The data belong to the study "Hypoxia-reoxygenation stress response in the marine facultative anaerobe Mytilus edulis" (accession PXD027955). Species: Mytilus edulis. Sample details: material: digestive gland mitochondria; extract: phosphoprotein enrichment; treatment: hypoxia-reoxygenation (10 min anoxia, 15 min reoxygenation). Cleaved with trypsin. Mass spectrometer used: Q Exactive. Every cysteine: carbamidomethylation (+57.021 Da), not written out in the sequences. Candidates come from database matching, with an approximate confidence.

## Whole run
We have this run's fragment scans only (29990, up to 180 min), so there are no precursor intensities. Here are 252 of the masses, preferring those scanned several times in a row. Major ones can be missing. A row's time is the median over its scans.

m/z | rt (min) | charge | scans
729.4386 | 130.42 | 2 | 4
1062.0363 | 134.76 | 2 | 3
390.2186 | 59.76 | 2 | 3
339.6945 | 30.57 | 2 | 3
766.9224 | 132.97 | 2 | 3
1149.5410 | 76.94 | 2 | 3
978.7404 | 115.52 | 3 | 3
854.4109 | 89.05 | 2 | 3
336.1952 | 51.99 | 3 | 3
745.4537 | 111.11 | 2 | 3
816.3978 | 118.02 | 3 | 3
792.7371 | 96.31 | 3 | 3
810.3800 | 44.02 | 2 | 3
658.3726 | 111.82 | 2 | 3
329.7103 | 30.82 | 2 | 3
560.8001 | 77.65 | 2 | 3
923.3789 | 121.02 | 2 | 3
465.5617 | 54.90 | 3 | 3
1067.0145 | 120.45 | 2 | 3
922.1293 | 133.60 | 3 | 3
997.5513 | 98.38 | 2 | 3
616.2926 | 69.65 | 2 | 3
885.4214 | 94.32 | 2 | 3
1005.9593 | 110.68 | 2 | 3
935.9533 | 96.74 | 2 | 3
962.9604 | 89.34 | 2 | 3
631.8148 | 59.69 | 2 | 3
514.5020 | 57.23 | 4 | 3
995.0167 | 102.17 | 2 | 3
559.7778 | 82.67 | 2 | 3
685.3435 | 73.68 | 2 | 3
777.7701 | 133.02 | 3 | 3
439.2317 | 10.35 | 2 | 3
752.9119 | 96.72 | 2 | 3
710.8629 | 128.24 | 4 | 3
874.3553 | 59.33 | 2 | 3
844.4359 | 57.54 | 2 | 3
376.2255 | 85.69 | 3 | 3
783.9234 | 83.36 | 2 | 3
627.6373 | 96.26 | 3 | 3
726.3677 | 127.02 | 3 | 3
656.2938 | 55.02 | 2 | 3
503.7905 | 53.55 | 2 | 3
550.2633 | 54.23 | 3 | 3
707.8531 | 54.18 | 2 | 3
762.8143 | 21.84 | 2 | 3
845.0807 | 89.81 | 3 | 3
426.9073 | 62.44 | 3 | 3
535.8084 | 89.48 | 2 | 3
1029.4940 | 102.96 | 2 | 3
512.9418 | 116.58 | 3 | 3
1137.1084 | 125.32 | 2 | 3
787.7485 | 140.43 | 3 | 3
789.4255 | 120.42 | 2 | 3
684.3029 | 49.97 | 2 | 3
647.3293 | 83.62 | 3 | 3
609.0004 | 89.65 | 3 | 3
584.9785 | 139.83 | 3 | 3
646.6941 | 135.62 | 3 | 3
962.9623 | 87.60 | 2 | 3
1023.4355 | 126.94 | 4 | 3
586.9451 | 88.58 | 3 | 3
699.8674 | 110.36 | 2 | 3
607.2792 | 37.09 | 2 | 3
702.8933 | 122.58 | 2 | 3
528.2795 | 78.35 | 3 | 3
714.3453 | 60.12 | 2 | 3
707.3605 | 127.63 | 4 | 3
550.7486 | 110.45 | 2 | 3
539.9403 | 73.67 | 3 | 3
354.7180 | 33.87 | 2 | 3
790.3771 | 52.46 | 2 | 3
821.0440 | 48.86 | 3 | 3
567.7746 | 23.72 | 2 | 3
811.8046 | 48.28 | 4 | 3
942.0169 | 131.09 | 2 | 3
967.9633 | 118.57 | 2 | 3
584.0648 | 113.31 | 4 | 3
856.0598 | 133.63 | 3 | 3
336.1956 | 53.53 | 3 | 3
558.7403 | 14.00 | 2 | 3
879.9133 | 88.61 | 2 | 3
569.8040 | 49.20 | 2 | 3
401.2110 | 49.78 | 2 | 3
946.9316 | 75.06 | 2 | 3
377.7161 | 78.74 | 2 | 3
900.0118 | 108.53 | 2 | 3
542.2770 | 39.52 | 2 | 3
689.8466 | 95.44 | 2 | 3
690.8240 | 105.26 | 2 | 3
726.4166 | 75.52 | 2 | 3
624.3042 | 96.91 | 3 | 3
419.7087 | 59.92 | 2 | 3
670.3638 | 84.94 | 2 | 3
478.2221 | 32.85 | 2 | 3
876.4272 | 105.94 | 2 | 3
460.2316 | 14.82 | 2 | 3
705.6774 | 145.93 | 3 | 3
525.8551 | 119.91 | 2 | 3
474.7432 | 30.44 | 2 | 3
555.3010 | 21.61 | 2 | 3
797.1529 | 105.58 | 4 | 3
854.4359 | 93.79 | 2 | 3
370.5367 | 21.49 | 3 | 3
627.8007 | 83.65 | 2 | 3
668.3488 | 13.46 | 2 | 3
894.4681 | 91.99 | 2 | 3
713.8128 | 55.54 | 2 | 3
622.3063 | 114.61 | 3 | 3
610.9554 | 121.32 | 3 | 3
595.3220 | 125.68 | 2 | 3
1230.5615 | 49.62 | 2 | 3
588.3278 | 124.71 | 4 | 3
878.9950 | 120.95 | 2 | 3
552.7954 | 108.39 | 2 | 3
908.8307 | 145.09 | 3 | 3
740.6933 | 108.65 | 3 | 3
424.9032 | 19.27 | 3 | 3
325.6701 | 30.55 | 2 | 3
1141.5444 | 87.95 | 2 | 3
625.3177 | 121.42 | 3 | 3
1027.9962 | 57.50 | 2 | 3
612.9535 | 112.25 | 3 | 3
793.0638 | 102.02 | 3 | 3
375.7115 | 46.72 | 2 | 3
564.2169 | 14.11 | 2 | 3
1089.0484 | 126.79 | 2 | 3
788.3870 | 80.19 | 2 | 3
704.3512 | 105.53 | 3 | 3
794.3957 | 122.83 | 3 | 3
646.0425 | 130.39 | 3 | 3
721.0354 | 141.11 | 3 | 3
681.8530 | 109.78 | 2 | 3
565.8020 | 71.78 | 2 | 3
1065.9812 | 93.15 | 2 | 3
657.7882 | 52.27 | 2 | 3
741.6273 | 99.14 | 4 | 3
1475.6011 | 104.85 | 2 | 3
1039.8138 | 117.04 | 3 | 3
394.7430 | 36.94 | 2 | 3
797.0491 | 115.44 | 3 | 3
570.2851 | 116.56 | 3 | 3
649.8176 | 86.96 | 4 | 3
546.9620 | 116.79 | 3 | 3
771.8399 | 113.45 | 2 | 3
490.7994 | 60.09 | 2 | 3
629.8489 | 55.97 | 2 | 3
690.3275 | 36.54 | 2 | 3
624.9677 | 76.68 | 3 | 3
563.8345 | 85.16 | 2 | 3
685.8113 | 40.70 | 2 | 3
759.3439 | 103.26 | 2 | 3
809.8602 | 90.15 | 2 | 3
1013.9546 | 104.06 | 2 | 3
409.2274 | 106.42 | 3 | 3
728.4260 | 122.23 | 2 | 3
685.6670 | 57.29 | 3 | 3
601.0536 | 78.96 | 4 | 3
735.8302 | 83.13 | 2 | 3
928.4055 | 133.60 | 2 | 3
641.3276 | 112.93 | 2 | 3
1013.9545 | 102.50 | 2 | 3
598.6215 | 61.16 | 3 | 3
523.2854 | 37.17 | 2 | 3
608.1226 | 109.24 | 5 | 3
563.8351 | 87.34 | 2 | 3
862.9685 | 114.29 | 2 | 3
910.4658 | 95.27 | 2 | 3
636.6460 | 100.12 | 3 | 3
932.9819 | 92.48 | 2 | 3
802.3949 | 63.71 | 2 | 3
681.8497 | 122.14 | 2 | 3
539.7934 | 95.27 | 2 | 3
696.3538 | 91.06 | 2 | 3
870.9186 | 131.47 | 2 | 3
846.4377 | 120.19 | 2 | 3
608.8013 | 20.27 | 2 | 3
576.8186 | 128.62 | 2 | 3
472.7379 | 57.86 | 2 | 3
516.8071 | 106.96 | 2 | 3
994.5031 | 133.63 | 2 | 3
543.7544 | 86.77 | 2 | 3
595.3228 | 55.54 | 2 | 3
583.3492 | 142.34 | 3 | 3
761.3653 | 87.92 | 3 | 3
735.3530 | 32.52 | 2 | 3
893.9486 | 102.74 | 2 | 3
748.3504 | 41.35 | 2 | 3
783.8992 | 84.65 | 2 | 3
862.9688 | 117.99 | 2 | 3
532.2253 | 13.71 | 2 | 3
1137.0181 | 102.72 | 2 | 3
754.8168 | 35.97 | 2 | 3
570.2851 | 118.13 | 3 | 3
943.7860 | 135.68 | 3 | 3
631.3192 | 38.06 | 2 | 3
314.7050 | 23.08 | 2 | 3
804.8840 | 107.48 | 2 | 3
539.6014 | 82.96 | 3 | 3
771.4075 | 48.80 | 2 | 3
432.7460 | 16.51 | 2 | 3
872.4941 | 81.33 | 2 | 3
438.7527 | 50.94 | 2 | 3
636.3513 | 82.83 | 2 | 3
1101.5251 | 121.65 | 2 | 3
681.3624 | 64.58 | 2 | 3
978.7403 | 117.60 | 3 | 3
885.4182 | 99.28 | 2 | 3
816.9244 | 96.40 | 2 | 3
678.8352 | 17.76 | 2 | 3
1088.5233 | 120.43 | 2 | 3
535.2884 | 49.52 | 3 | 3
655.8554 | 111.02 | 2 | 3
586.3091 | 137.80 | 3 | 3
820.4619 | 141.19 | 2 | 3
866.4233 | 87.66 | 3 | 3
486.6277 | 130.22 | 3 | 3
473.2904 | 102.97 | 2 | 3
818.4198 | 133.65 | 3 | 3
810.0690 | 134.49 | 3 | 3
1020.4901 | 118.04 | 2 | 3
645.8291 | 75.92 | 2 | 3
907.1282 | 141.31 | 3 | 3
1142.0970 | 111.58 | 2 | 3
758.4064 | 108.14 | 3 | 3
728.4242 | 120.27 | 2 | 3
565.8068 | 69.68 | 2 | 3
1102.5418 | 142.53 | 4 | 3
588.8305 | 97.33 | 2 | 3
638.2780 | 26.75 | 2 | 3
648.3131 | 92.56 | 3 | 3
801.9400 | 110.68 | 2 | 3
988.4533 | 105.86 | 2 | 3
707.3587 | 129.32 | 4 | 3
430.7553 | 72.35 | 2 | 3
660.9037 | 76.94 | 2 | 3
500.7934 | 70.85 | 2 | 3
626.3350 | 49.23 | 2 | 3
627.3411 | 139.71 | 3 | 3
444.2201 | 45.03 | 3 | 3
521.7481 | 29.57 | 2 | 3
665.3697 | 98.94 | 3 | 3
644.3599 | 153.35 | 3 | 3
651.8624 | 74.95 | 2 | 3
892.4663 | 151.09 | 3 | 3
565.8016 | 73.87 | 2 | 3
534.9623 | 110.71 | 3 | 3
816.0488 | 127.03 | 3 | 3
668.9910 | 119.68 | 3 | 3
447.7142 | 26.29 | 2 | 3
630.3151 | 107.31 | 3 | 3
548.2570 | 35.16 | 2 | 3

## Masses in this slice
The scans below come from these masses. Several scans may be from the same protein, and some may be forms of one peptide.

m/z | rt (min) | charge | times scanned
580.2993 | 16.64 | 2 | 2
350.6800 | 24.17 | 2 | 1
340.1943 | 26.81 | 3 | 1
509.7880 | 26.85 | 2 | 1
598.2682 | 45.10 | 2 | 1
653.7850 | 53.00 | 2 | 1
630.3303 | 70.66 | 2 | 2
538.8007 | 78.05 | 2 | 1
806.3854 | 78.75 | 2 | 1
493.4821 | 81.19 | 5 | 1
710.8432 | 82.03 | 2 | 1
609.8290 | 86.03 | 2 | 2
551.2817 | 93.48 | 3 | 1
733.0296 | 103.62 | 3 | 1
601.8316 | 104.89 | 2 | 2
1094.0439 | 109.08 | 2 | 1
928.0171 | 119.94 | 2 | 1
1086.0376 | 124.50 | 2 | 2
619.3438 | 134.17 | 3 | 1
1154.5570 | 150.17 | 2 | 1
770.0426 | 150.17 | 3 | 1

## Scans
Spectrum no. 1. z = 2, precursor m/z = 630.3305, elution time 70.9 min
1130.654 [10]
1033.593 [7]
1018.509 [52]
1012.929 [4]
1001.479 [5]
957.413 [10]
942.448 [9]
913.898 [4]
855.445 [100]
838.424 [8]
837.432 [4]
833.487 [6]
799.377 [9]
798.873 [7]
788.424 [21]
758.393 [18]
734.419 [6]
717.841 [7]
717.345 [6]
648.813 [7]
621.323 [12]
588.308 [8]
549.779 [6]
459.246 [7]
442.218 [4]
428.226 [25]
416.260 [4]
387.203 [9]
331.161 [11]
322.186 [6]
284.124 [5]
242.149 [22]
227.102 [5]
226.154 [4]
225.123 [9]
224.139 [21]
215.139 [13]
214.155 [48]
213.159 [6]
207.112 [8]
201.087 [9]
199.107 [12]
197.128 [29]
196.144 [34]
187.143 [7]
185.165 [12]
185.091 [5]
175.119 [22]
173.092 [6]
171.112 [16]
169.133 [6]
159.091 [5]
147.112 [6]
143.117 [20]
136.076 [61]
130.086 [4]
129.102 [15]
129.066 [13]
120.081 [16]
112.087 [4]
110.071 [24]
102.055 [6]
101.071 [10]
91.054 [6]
Proposed peptide: QIYPEGLHFR (high)
Labelled peaks:
101.071,a(1)
102.055,imm E
110.071,imm H
112.087,imm R-17
120.081,imm F
136.076,imm Y
143.117,internal GL-28
171.112,internal GL
175.119,y(1)
199.107,internal PE-28
214.155,a(2)
224.139,b(2)-18
225.123,b(2)-17
227.102,internal PE
242.149,b(2)
284.124,internal PEG
322.186,y(2)
387.203,b(3)-18
428.226,y(7)^2
442.218,y(3)-17
459.246,y(3)
621.323,p-18^2
758.393,y(6)
837.432,y(7)-18
838.424,y(7)-17
855.445,y(7)
1001.479,y(8)-17
1018.509,y(8)

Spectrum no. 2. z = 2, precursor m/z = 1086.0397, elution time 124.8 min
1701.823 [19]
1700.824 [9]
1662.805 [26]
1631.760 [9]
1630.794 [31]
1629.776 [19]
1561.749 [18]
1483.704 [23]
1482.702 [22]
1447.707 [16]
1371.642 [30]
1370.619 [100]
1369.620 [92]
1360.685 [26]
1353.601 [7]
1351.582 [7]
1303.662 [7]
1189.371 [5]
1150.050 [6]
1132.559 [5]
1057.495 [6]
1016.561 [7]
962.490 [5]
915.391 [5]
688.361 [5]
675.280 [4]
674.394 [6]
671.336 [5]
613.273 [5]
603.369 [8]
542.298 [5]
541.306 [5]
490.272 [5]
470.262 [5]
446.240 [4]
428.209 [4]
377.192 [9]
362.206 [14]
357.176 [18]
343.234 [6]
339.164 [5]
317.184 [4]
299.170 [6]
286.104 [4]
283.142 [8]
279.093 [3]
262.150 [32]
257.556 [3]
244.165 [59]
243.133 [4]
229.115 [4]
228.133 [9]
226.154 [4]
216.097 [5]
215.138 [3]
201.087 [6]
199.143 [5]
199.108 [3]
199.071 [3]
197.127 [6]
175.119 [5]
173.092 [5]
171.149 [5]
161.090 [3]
Proposed peptide: VVYFTNSGSEANDLALLMAR (high)
Labelled peaks:
171.149,a(2)
175.119,y(1)
199.143,b(2)
362.206,b(3)
377.192,y(3)
490.272,y(4)
603.369,y(5)
674.394,y(6)
1016.561,y(9)
1303.662,y(12)
1360.685,y(13)
1447.707,y(14)
1561.749,y(15)
1662.805,y(16)

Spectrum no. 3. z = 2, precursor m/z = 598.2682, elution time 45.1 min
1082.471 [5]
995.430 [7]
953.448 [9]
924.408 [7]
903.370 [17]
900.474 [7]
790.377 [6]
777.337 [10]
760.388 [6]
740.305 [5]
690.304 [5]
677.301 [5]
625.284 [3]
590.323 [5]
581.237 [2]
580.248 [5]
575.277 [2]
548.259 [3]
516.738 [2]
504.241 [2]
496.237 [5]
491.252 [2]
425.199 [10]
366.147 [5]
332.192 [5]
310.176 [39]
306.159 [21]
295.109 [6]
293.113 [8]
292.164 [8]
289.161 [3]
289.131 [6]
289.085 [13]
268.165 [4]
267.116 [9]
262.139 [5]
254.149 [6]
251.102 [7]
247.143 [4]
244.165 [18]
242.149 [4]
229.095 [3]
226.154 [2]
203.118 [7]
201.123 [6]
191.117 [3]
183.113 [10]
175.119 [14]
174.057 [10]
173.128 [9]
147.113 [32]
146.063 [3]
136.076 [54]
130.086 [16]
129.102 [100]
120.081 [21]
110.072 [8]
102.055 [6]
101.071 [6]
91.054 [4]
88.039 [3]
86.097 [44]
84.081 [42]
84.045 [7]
Proposed peptide: YKYDESFDK isolated at M+1 (high)
Labelled peaks:
84.045,imm E-18
84.081,imm K-17
88.039,imm D
102.055,imm E
120.081,imm F
129.102,y(1)-18
130.086,y(1)-17
136.076,imm Y
147.113,y(1)
262.139,y(2)
292.164,b(2)
496.237,y(4)
625.284,y(5)
740.305,y(6)
903.370,y(7)

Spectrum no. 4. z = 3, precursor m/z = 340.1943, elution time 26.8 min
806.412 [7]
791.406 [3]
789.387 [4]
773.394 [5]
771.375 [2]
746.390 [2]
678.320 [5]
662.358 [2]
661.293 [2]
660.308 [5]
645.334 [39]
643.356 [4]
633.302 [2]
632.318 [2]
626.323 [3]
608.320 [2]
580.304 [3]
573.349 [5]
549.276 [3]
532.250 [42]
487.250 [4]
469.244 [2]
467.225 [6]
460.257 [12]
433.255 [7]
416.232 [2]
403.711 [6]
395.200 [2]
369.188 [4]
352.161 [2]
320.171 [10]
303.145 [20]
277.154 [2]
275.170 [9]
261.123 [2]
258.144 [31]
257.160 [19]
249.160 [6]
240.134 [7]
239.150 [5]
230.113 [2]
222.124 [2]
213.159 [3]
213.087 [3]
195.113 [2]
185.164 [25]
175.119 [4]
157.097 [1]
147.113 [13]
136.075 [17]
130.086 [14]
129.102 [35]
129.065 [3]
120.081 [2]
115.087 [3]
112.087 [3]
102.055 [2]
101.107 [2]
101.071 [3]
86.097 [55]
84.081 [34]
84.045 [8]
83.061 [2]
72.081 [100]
Proposed peptide: VLYRPDQK (high)
Labelled peaks:
72.081,imm V
84.045,imm Q-17
84.081,imm K-17
86.097,imm L/I
101.071,imm Q
101.107,imm K
112.087,imm R-17
129.102,y(1)-18
130.086,y(1)-17
136.075,imm Y
147.113,y(1)
185.164,a(2)
213.087,internal PD
213.159,b(2)
249.160,internal LY-28
257.160,y(2)-18
258.144,y(2)-17
275.170,y(2)
277.154,internal LY
320.171,internal YR
369.188,internal RPD
395.200,y(6)-17^2
403.711,y(6)^2
433.255,internal LYR
460.257,y(7)^2
469.244,y(4)-18
487.250,y(4)
532.250,internal YRPD
626.323,y(5)-17
643.356,y(5)
789.387,y(6)-17
806.412,y(6)

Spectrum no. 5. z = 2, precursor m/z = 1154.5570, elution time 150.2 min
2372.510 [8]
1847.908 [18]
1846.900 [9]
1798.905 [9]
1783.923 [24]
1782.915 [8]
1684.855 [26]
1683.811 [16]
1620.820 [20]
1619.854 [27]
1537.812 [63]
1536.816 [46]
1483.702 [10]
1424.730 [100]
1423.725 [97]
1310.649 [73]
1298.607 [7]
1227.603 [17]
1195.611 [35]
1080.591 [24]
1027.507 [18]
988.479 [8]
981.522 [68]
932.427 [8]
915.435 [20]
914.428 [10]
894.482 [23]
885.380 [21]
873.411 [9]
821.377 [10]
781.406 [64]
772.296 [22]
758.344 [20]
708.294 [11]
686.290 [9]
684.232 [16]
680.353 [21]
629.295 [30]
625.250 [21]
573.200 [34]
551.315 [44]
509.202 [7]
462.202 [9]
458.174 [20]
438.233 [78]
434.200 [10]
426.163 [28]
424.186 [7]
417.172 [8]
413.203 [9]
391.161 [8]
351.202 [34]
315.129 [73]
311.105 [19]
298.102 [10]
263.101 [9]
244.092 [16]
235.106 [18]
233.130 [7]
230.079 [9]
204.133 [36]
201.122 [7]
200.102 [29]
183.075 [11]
Proposed peptide: AQDFYM(+15.99)ILDDVSITELSFGK (high)
Labelled peaks:
183.075,b(2)-17
200.102,b(2)
201.122,internal SI
204.133,y(2)
235.106,internal SF
244.092,internal QD
263.101,internal DF
298.102,b(3)-17
311.105,internal YM(+15.99)
315.129,b(3)
351.202,y(3)
391.161,internal QDF
424.186,internal YM(+15.99)I
426.163,internal DFY
434.200,a(4)
438.233,y(4)
458.174,internal FYM(+15.99)
462.202,b(4)
551.315,y(5)
573.200,internal DFYM(+15.99)
625.250,b(5)
680.353,y(6)
708.294,b(6)-64
772.296,b(6)
781.406,y(7)
821.377,b(7)-64
885.380,b(7)
894.482,y(8)
915.435,y(16)-17^2
981.522,y(9)
988.479,y(17)-18^2
1080.591,y(10)
1195.611,y(11)
1310.649,y(12)
1423.725,y(13)
1424.730,y(13) 13C
1536.816,y(14)
1537.812,y(14) 13C
1619.854,y(15)-64
1782.915,y(16)-64
1846.900,y(16)
1847.908,y(16) 13C

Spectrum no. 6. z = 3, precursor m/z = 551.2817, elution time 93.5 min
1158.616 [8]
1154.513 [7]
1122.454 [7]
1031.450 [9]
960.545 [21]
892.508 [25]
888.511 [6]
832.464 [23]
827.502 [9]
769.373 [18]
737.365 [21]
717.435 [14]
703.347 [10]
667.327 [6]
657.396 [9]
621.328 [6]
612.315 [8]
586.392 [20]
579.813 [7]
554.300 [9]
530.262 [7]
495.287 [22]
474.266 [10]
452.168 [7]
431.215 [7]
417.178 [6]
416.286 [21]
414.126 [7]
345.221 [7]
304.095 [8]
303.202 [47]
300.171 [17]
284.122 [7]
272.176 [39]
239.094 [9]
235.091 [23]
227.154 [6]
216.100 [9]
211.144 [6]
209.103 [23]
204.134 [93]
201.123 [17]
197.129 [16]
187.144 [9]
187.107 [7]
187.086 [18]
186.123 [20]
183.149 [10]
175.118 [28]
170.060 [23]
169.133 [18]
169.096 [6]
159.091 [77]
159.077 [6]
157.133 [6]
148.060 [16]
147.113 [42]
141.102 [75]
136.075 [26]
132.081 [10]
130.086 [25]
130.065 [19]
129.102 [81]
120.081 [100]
Proposed peptide: IWEDM(+15.99)KDMGLLVGK isolated at M+1 (high)
Labelled peaks:
129.102,y(1)-18
130.086,y(1)-17
147.113,y(1)
159.091,imm W
186.123,y(2)-18
187.107,y(2)-17
204.134,y(2)
272.176,a(2)
300.171,b(2)
303.202,y(3)
304.095,internal DMG
416.286,y(4)
417.178,internal DMGL
554.300,y(10)^2
586.392,y(6)
667.327,y(12)-18^2
717.435,y(7)
769.373,y(13)^2
832.464,y(8)
960.545,y(9)
1122.454,b(9)
1158.616,y(11)-64

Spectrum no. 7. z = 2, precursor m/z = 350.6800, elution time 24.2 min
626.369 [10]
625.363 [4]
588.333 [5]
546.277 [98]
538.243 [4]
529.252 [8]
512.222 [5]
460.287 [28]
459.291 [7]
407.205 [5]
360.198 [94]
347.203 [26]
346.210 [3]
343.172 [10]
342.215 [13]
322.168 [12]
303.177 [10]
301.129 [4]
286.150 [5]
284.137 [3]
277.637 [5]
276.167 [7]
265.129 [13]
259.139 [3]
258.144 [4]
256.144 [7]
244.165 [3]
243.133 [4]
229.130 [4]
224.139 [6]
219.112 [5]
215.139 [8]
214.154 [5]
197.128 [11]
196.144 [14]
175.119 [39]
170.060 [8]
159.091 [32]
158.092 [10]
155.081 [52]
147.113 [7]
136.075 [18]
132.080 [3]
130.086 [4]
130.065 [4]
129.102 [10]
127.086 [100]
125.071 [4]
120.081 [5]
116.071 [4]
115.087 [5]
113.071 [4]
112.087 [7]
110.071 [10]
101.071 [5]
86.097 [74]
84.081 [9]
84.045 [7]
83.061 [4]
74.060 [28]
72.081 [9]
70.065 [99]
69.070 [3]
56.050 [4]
Proposed peptide: GPWGGAR (high)
Labelled peaks:
70.065,imm P
112.087,imm R-17
127.086,a(2)
155.081,b(2)
158.092,y(1)-17
159.091,imm W
175.119,y(1)
229.130,y(2)-17
256.144,internal PW-28
265.129,y(5)-17^2
284.137,internal PW
286.150,y(3)-17
301.129,internal WGG
303.177,y(3)
322.168,y(6)^2
343.172,y(4)-17
360.198,y(4)
529.252,y(5)-17
546.277,y(5)

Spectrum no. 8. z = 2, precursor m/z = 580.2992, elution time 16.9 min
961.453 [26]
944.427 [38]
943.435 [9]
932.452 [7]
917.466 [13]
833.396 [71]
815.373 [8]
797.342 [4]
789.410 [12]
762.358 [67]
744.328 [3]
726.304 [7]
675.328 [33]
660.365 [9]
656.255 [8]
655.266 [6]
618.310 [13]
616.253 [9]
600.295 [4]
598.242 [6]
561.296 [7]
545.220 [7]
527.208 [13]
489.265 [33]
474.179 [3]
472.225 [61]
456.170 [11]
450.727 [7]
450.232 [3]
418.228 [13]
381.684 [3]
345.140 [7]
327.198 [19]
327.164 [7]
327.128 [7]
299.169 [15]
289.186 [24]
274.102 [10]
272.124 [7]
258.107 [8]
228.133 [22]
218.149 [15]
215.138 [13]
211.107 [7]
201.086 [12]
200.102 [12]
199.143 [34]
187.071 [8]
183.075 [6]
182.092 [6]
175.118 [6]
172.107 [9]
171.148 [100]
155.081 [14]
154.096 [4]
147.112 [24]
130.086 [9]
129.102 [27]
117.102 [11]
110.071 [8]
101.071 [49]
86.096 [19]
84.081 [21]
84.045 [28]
Proposed peptide: VVQASGEAEAAK (high)
Labelled peaks:
84.045,imm E-18
84.081,imm K-17
101.071,imm Q
129.102,y(1)-18
130.086,y(1)-17
147.112,y(1)
171.148,a(2)
172.107,internal QA-28
183.075,internal EA-18
187.071,internal GE
199.143,b(2)
200.102,internal QA
201.086,internal EA
218.149,y(2)
228.133,internal VQ
258.107,internal GEA
272.124,internal AEA
274.102,internal SGE
289.186,y(3)
299.169,internal VQA
327.198,b(3)
345.140,internal ASGE
381.684,y(8)^2
418.228,y(4)
472.225,y(10)-18^2
489.265,y(5)
600.295,y(6)-18
618.310,y(6)
675.328,y(7)
762.358,y(8)
833.396,y(9)
944.427,y(10)-17
961.453,y(10)

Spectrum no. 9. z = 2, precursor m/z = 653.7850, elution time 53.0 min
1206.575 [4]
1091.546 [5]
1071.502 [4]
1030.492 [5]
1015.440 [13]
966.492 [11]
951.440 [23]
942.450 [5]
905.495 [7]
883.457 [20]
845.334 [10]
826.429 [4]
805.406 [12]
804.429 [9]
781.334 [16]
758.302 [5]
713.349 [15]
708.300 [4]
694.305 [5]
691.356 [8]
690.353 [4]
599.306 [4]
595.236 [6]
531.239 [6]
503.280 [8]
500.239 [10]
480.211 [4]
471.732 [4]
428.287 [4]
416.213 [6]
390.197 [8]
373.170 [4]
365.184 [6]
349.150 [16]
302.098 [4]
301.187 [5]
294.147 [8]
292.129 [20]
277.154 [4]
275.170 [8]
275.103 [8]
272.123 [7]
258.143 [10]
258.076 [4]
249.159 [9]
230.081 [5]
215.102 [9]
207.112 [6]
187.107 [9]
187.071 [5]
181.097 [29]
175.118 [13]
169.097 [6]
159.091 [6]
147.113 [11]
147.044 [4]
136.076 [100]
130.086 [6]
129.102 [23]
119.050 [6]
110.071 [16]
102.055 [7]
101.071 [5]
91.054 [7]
Proposed peptide: YQGISYDDAM(+15.99)K (high)
Labelled peaks:
101.071,imm Q
129.102,y(1)-18
130.086,y(1)-17
136.076,imm Y
147.113,y(1)
258.143,internal GIS
275.103,b(2)-17
292.129,b(2)
294.147,y(2)
301.187,y(3)-64
302.098,internal DDA
349.150,b(3)
365.184,y(3)
416.213,y(4)-64
480.211,y(4)
531.239,y(5)-64
595.236,y(5)
694.305,y(6)-64
758.302,y(6)
781.334,y(7)-64
845.334,y(7)
951.440,y(9)-64
1015.440,y(9)

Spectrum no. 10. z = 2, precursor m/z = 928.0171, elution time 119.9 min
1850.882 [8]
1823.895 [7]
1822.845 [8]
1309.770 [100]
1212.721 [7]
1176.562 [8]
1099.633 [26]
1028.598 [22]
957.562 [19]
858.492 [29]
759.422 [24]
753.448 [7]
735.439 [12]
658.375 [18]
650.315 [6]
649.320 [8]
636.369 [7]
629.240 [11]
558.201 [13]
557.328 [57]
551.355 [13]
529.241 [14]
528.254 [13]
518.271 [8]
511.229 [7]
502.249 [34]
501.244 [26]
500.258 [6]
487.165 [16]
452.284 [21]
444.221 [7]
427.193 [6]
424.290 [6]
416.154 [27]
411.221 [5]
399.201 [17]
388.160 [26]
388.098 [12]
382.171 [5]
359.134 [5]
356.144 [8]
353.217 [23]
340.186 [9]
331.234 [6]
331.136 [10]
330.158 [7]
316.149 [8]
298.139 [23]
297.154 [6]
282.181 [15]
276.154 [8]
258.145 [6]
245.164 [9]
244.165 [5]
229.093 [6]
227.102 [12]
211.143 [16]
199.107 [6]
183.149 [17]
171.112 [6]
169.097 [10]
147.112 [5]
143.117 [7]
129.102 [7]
Proposed peptide: GIGNGFPLAAVVTTPEIAK (high)
Labelled peaks:
129.102,y(1)-18
143.117,a(2)
147.112,y(1)
171.112,b(2)
183.149,internal PL-28
199.107,internal TP
211.143,internal PL
227.102,internal PE
229.093,internal GNG
282.181,internal PLA
331.234,y(3)
340.186,internal PEI
353.217,internal PLAA
382.171,b(5)-17
399.201,b(5)
411.221,internal PEIA
452.284,internal PLAAV
528.254,b(6)-18
529.241,b(6)-17
551.355,internal PLAAVV
557.328,y(5)
658.375,y(6)
759.422,y(7)
858.492,y(8)
957.562,y(9)
1028.598,y(10)
1099.633,y(11)
1212.721,y(12)
1309.770,y(13)

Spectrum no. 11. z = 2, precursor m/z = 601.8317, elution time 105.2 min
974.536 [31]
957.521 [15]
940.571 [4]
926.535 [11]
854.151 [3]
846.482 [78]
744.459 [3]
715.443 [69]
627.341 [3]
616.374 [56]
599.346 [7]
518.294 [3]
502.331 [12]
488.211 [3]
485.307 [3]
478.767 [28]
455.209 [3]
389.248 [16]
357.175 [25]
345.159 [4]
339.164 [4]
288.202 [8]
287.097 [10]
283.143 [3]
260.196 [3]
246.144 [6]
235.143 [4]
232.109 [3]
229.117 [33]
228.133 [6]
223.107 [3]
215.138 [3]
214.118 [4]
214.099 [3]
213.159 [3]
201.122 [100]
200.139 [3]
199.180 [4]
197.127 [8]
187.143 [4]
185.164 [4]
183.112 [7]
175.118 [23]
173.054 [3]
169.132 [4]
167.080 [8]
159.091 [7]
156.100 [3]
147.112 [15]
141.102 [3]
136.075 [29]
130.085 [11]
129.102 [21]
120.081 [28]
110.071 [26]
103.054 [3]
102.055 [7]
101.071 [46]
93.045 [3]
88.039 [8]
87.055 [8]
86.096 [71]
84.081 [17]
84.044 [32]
Proposed peptide: DLQMVNITLR (high)
Labelled peaks:
84.044,imm Q-17
86.096,imm L/I
87.055,imm N
88.039,a(1)
101.071,imm Q
175.118,y(1)
187.143,internal IT-28
197.127,internal IT-18
200.139,internal NI-28
201.122,a(2)
214.118,internal VN
215.138,internal IT
228.133,internal NI
229.117,b(2)
288.202,y(2)
339.164,b(3)-18
345.159,internal MVN
357.175,b(3)
389.248,y(3)
478.767,y(8)-18^2
485.307,y(4)-17
488.211,b(4)
502.331,y(4)
599.346,y(5)-17
616.374,y(5)
715.443,y(6)
846.482,y(7)
957.521,y(8)-17
974.536,y(8)

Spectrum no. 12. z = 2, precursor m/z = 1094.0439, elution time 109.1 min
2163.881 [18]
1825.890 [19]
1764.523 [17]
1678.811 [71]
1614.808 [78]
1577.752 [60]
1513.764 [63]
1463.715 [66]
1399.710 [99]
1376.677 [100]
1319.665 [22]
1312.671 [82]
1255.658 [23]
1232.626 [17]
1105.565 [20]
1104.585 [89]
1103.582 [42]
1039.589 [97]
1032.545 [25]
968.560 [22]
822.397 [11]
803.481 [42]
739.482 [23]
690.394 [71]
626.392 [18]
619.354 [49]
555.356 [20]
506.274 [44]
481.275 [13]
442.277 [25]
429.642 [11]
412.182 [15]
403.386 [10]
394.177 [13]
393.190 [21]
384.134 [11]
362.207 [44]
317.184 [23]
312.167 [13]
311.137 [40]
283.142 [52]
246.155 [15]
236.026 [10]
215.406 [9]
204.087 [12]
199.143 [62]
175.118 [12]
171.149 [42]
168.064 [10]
Against scan 2, this peptide measures about 16.01 Da heavier. Recurring here: scan 2's b(2), b(3) and y(1). Moved by the same mass: scan 2's y(3) to 393.190, y(4) to 506.274, y(6) to 690.394, y(12) to 1319.665, y(13) to 1376.677.
Proposed peptide: VVYFTNSGSEANDLALLM(+15.99)AR (high)
Labelled peaks:
171.149,a(2)
175.118,y(1)
199.143,b(2)
246.155,y(2)
283.142,internal YF-28
311.137,internal YF
362.207,b(3)
393.190,y(3)
394.177,internal YFT-18
412.182,internal YFT
442.277,y(4)-64
506.274,y(4)
555.356,y(5)-64
619.354,y(5)
626.392,y(6)-64
690.394,y(6)
739.482,y(7)-64
803.481,y(7)
1032.545,y(9)
1039.589,y(10)-64
1103.582,y(10)
1232.626,y(11)
1255.658,y(12)-64
1319.665,y(12)
1376.677,y(13)
1399.710,y(14)-64
1463.715,y(14)
1513.764,y(15)-64
1577.752,y(15)
1614.808,y(16)-64
1678.811,y(16)

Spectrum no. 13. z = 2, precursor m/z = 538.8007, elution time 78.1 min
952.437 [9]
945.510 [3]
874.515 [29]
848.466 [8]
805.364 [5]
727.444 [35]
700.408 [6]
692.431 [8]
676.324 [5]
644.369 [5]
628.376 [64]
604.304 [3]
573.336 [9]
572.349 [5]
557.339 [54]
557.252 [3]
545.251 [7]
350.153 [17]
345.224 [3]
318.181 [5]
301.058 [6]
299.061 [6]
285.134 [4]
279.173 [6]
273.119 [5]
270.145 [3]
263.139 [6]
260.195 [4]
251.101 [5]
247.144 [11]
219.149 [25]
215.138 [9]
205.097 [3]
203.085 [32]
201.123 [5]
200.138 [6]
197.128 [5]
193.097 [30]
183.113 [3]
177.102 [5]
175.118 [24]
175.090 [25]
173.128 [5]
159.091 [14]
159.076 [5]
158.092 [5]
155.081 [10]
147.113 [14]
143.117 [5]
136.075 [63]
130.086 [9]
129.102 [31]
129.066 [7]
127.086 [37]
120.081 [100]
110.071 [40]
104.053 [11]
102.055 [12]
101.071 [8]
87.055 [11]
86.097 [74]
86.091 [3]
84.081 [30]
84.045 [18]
Proposed peptide: AMFVAPTALR (high)
Labelled peaks:
86.097,imm L/I
104.053,imm M
120.081,imm F
158.092,y(1)-17
175.090,a(2)
175.118,y(1)
203.085,b(2)
219.149,internal FV-28
247.144,internal FV
270.145,internal APT
279.173,y(5)^2
318.181,internal FVA
350.153,b(3)
557.339,y(5)
628.376,y(6)
727.444,y(7)
874.515,y(8)

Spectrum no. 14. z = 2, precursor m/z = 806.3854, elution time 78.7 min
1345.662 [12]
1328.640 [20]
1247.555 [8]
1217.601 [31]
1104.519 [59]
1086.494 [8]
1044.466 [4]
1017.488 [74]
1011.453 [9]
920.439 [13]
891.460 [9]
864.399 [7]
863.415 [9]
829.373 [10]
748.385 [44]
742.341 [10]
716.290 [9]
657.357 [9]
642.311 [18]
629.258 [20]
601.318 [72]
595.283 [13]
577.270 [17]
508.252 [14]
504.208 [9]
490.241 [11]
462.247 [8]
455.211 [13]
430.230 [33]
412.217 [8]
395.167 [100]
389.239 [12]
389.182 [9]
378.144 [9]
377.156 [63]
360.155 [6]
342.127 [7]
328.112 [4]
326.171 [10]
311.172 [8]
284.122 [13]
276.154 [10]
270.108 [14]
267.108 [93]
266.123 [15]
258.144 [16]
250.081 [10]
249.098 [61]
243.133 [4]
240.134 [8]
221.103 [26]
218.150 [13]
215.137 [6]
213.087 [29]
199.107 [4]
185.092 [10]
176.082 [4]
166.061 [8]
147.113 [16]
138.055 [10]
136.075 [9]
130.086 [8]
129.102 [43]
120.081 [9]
Proposed peptide: EHQISPGDFPDIEK (high)
Labelled peaks:
120.081,imm F
129.102,y(1)-18
130.086,y(1)-17
147.113,y(1)
185.092,internal SP
213.087,internal PD
215.137,internal IE-28
243.133,internal IE
249.098,b(2)-18
258.144,y(2)-18
266.123,internal HQ
267.108,b(2)
270.108,internal PGD
276.154,y(2)
326.171,internal PDI
360.155,internal DFP
377.156,b(3)-18
378.144,b(3)-17
389.239,y(3)
395.167,b(3)
455.211,internal PDIE
490.241,b(4)-18
508.252,b(4)
577.270,b(5)-18
595.283,b(5)
601.318,y(5)
629.258,internal PGDFPD
748.385,y(6)
863.415,y(7)
920.439,y(8)
1011.453,b(9)
1017.488,y(9)
1104.519,y(10)
1217.601,y(11)
1328.640,y(12)-17
1345.662,y(12)

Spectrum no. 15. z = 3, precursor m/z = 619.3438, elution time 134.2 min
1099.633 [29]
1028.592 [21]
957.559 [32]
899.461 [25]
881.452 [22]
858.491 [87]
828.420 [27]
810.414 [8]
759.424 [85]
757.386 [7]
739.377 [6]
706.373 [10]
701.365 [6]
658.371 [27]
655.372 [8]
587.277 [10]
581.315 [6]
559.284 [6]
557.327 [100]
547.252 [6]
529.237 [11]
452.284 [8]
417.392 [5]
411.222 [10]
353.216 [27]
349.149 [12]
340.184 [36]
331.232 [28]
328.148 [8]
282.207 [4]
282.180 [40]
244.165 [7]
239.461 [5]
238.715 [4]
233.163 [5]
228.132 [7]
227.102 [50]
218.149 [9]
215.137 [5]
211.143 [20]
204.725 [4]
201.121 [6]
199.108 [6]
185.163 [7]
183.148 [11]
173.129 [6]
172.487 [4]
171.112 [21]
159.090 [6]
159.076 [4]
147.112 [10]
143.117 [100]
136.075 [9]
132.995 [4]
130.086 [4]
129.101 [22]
Relative to scan 10, this peptide measures about 0.99 Da heavier. Recurring here: that scan's y(3), y(5), y(6), y(7), y(8), y(9), y(10) and y(11).
Proposed peptide: GIGN(+0.98)GFPLAAVVTTPEIAK (fairly high)
Labelled peaks:
129.101,y(1)-18
130.086,y(1)-17
143.117,a(2)
147.112,y(1)
171.112,b(2)
183.148,internal PL-28
199.108,internal TP
201.121,y(2)-17
211.143,internal PL
218.149,y(2)
227.102,internal PE
228.132,b(3)
282.180,internal PLA
328.148,internal TPE
331.232,y(3)
340.184,internal PEI
353.216,internal PLAA
411.222,internal PEIA
452.284,internal PLAAV
529.237,b(6)-18
547.252,b(6)
557.327,y(5)
658.371,y(6)
739.377,b(8)-18
757.386,b(8)
759.424,y(7)
810.414,b(9)-18
828.420,b(9)
858.491,y(8)
881.452,b(10)-18
899.461,b(10)
957.559,y(9)
1028.592,y(10)
1099.633,y(11)

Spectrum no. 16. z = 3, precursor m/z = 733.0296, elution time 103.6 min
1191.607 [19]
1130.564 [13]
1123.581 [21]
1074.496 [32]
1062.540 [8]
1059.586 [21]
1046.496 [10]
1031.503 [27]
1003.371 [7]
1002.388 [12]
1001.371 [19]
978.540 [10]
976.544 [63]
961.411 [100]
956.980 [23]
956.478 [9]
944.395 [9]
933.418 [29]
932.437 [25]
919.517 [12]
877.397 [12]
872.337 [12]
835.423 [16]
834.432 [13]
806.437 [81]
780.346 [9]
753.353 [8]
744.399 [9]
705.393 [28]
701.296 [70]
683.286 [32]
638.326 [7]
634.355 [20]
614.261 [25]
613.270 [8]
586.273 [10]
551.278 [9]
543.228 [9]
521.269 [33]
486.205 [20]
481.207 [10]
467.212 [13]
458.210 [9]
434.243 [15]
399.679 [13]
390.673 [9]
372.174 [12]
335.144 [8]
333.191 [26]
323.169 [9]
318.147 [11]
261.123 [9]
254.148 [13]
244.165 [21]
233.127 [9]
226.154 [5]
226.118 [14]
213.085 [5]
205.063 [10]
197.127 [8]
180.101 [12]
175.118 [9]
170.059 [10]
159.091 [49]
Proposed peptide: NAYHGASPYLM(+15.99)GLTALSTWK (high)
Labelled peaks:
159.091,imm W
205.063,internal M(+15.99)G
233.127,internal PY-28
261.123,internal PY
318.147,internal LM(+15.99)G
333.191,y(2)
390.673,b(8)-18^2
399.679,b(8)^2
434.243,y(3)
458.210,a(4)
481.207,b(9)^2
486.205,b(4)
521.269,y(4)
543.228,b(5)
586.273,a(6)
614.261,b(6)
634.355,y(5)
683.286,b(7)-18
701.296,b(7)
705.393,y(6)
780.346,b(8)-18
806.437,y(7)
919.517,y(8)
933.418,a(9)
944.395,b(9)-17
961.411,b(9)
976.544,y(9)
1046.496,a(10)
1059.586,y(10)-64
1074.496,b(10)
1123.581,y(10)

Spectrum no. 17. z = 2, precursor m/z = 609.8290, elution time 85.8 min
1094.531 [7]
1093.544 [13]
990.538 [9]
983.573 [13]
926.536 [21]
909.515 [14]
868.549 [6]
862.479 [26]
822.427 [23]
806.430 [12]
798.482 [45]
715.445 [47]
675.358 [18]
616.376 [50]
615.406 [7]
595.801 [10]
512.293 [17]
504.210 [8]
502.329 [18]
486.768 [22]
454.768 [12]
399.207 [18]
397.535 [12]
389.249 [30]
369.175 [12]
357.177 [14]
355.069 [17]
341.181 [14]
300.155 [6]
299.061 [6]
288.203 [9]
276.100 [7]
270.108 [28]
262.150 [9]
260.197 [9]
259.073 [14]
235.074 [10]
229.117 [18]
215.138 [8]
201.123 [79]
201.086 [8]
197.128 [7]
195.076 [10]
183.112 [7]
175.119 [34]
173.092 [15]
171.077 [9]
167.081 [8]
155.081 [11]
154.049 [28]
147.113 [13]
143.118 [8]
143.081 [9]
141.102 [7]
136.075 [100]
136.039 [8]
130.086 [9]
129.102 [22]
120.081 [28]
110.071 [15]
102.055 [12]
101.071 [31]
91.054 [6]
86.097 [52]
Relative to scan 11, the neutral mass is about 15.99 Da heavier. The peaks in common include that scan's b(2), b(3), y(1), y(2), y(3), y(4), y(5) and y(6). Shifted by that mass: scan 11's b(4) to 504.210, y(7) to 862.479, y(8) to 990.538.
Proposed peptide: DLQM(+15.99)VNITLR (high)
Labelled peaks:
86.097,imm L/I
101.071,imm Q
175.119,y(1)
201.123,a(2)
229.117,b(2)
288.203,y(2)
357.177,b(3)
389.249,y(3)
486.768,y(8)-18^2
502.329,y(4)
504.210,b(4)
616.376,y(5)
715.445,y(6)
798.482,y(7)-64
862.479,y(7)
926.536,y(8)-64
990.538,y(8)

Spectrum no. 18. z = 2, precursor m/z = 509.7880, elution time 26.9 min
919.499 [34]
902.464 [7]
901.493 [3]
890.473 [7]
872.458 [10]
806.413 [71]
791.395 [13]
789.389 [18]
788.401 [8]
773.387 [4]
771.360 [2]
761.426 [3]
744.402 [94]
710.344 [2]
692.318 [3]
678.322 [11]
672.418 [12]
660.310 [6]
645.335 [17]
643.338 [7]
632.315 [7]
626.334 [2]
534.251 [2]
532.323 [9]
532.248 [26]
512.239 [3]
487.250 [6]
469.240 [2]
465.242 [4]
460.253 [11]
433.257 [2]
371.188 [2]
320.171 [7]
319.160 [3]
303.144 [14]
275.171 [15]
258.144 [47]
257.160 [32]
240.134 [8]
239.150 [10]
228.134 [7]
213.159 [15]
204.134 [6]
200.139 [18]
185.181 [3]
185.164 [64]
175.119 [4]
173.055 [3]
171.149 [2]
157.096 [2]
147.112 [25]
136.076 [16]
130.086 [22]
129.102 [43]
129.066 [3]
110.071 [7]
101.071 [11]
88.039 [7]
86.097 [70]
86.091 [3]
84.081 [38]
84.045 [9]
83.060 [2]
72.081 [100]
The same neutral mass as scan 4, at another charge and at about the same time. The peaks in common include that scan's b(2), y(1), y(2), y(4), y(6) and y(7)^2.
Proposed peptide: VLYRPDQK (high)
Labelled peaks:
72.081,imm V
84.045,imm Q-17
84.081,imm K-17
86.097,imm L/I
88.039,imm D
101.071,imm Q
129.102,y(1)-18
130.086,y(1)-17
136.076,imm Y
147.112,y(1)
185.164,a(2)
213.159,b(2)
257.160,y(2)-18
258.144,y(2)-17
275.171,y(2)
320.171,internal YR
433.257,internal LYR
460.253,y(7)^2
469.240,y(4)-18
487.250,y(4)
532.248,internal YRPD
532.323,b(4)
744.402,b(6)
788.401,y(6)-18
789.389,y(6)-17
806.413,y(6)
872.458,b(7)
901.493,y(7)-18
902.464,y(7)-17
919.499,y(7)

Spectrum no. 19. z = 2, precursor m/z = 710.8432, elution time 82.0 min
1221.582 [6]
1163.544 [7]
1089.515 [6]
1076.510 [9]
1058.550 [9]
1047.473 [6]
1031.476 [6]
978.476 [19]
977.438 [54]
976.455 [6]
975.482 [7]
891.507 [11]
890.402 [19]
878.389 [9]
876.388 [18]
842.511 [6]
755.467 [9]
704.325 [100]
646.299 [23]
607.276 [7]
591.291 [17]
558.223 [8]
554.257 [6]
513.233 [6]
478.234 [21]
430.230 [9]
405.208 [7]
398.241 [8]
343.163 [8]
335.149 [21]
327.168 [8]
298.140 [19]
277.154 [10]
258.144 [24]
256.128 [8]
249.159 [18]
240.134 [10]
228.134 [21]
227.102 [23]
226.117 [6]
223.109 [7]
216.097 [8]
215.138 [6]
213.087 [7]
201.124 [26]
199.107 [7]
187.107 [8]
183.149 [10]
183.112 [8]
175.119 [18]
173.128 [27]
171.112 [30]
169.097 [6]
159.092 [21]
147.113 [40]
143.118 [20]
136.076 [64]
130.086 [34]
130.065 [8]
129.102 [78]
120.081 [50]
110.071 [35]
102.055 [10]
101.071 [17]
Proposed peptide: LGSSVSWPEAMEK (high)
Labelled peaks:
102.055,imm E
129.102,y(1)-18
130.086,y(1)-17
143.118,a(2)
147.113,y(1)
159.092,imm W
171.112,b(2)
240.134,b(3)-18
258.144,b(3)
298.140,internal PEA
327.168,b(4)-18
478.234,y(4)
558.223,internal PEAME
607.276,y(5)
704.325,y(6)
890.402,y(7)
977.438,y(8)
1076.510,y(9)
1163.544,y(10)

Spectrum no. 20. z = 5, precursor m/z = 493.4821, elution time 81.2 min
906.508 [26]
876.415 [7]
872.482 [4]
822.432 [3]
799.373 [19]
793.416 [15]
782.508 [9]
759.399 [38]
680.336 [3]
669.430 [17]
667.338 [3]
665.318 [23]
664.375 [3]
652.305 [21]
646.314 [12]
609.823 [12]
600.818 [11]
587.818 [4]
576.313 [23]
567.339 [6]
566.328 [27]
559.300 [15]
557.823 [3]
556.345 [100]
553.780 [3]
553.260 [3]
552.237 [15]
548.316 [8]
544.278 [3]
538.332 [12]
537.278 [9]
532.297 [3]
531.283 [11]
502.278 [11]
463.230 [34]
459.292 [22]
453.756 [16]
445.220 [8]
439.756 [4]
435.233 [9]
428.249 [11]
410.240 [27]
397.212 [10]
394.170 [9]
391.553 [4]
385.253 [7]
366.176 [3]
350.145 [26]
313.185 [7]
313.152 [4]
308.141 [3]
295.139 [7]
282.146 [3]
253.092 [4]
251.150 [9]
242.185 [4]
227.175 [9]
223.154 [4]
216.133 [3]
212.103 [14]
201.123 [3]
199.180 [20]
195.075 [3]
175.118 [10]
Proposed peptide: IKLDGHELPNTLPDHLIPPSKK isolated at M+1 (high)
Labelled peaks:
199.180,internal LI-28
212.103,internal PN
216.133,internal SK
223.154,internal HL-28
227.175,internal LI
242.185,b(2)
251.150,internal HL
253.092,internal DH
282.146,internal PPS
295.139,internal PNT-18
313.152,internal PNT
313.185,internal PSK
350.145,internal PDH
366.176,internal DHL
397.212,b(7)^2
410.240,internal PPSK
453.756,b(8)^2
459.292,y(4)
463.230,internal LPDH
502.278,b(9)^2
538.332,y(5)-18
556.345,y(5)
557.823,y(10)-17^2
559.300,b(10)^2
566.328,y(10)^2
576.313,internal PDHLI
600.818,b(11)-18^2
609.823,b(11)^2
664.375,b(6)
669.430,y(6)
782.508,y(7)
793.416,b(7)
906.508,b(8)

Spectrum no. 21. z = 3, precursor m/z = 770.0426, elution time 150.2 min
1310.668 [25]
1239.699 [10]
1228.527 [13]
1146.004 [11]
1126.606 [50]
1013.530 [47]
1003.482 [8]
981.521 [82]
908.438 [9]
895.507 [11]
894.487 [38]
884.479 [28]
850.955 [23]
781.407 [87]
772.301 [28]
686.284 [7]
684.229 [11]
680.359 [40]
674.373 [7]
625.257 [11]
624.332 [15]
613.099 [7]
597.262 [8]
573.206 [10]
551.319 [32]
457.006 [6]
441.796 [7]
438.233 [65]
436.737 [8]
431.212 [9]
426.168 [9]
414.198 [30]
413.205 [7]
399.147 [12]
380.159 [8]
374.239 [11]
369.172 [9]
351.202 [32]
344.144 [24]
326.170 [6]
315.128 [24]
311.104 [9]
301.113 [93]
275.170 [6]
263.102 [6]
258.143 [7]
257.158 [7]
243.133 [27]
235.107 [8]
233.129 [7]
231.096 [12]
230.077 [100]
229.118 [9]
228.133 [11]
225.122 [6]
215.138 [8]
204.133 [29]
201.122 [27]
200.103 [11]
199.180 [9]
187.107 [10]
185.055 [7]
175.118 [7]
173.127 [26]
Same neutral mass as scan 5, at another charge and at about the same time. Recurring here: that scan's y(2), y(3), y(4), y(5), y(6), y(7), y(8) and y(9).
Proposed peptide: AQDFYM(+15.99)ILDDVSITELSFGK (high)
Labelled peaks:
187.107,y(2)-17
200.103,b(2)
204.133,y(2)
315.128,b(3)
344.144,internal LDD
351.202,y(3)
426.168,internal DFY
431.212,internal SITE
438.233,y(4)
551.319,y(5)
597.262,a(5)
625.257,b(5)
680.359,y(6)
772.301,b(6)
781.407,y(7)
894.487,y(8)
981.521,y(9)
1228.527,b(10)

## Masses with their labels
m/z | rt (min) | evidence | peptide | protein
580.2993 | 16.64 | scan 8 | VVQASGEAEAAK | PHB2 (A0A8S3RSP0)
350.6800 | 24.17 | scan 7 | GPWGGAR | Alanine--glyoxylate aminotransferase 2, mitochondrial (A0A8S3VH07)
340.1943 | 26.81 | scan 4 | VLYRPDQK | PHB2 (A0A8S3RSP0)
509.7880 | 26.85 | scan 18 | VLYRPDQK | PHB2 (A0A8S3RSP0)
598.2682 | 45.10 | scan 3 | YKYDESFDK isolated at M+1 | EHD1 (A0A8S3UZJ1)
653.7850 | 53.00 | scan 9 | YQGISYDDAM(+15.99)K | Alanine--glyoxylate aminotransferase 2, mitochondrial (A0A8S3VH07)
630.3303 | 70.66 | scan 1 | QIYPEGLHFR | PHB2 (A0A8S3RSP0)
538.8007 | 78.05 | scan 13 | AMFVAPTALR | Acyl-CoA synthetase short-chain family member 3, mitochondrial (A0A8S3TLE0)
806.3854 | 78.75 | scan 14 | EHQISPGDFPDIEK | EHD1 (A0A8S3UZJ1)
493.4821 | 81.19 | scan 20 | IKLDGHELPNTLPDHLIPPSKK isolated at M+1 | EHD1 (A0A8S3UZJ1)
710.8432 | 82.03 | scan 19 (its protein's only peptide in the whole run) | LGSSVSWPEAMEK | Angiotensin-converting enzyme (A0A8S3TXQ6) (rests on one peptide)
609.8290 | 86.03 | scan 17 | DLQM(+15.99)VNITLR | PHB2 (A0A8S3RSP0)
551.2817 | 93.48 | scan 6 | IWEDM(+15.99)KDMGLLVGK isolated at M+1 | Alanine--glyoxylate aminotransferase 2, mitochondrial (A0A8S3VH07)
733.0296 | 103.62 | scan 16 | NAYHGASPYLM(+15.99)GLTALSTWK | Alanine--glyoxylate aminotransferase 2, mitochondrial (A0A8S3VH07)
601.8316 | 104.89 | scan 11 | DLQMVNITLR | PHB2 (A0A8S3RSP0)
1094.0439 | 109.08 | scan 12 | VVYFTNSGSEANDLALLM(+15.99)AR | Alanine--glyoxylate aminotransferase 2, mitochondrial (A0A8S3VH07)
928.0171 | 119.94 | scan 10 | GIGNGFPLAAVVTTPEIAK | Alanine--glyoxylate aminotransferase 2, mitochondrial (A0A8S3VH07)
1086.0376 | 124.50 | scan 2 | VVYFTNSGSEANDLALLMAR | Alanine--glyoxylate aminotransferase 2, mitochondrial (A0A8S3VH07)
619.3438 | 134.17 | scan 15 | GIGN(+0.98)GFPLAAVVTTPEIAK | Alanine--glyoxylate aminotransferase 2, mitochondrial (A0A8S3VH07)
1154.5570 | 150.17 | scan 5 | AQDFYM(+15.99)ILDDVSITELSFGK | PHB2 (A0A8S3RSP0)
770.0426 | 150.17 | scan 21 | AQDFYM(+15.99)ILDDVSITELSFGK | PHB2 (A0A8S3RSP0)

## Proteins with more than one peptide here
- Scans 1, 4, 5, 8, 11, 17, 18 and 21: 5 peptides of PHB2 (MEDL_23661, A0A8S3RSP0). These scans cover residues 59-68, 95-112, 169-188 and 222-233 of its 367 residues.
- Scans 2, 6, 7, 9, 10, 12, 15 and 16: 6 peptides of Alanine--glyoxylate aminotransferase 2, mitochondrial (MEDL_64462, A0A8S3VH07). These scans cover residues 42-52, 147-166, 179-198, 218-224, 337-355 and 445-458 of its 477 residues.
- Scans 3, 14 and 20: 3 peptides of EHD1 (MEDL_62611, A0A8S3UZJ1). These scans cover residues 306-319, 408-416 and 472-493 of its 495 residues.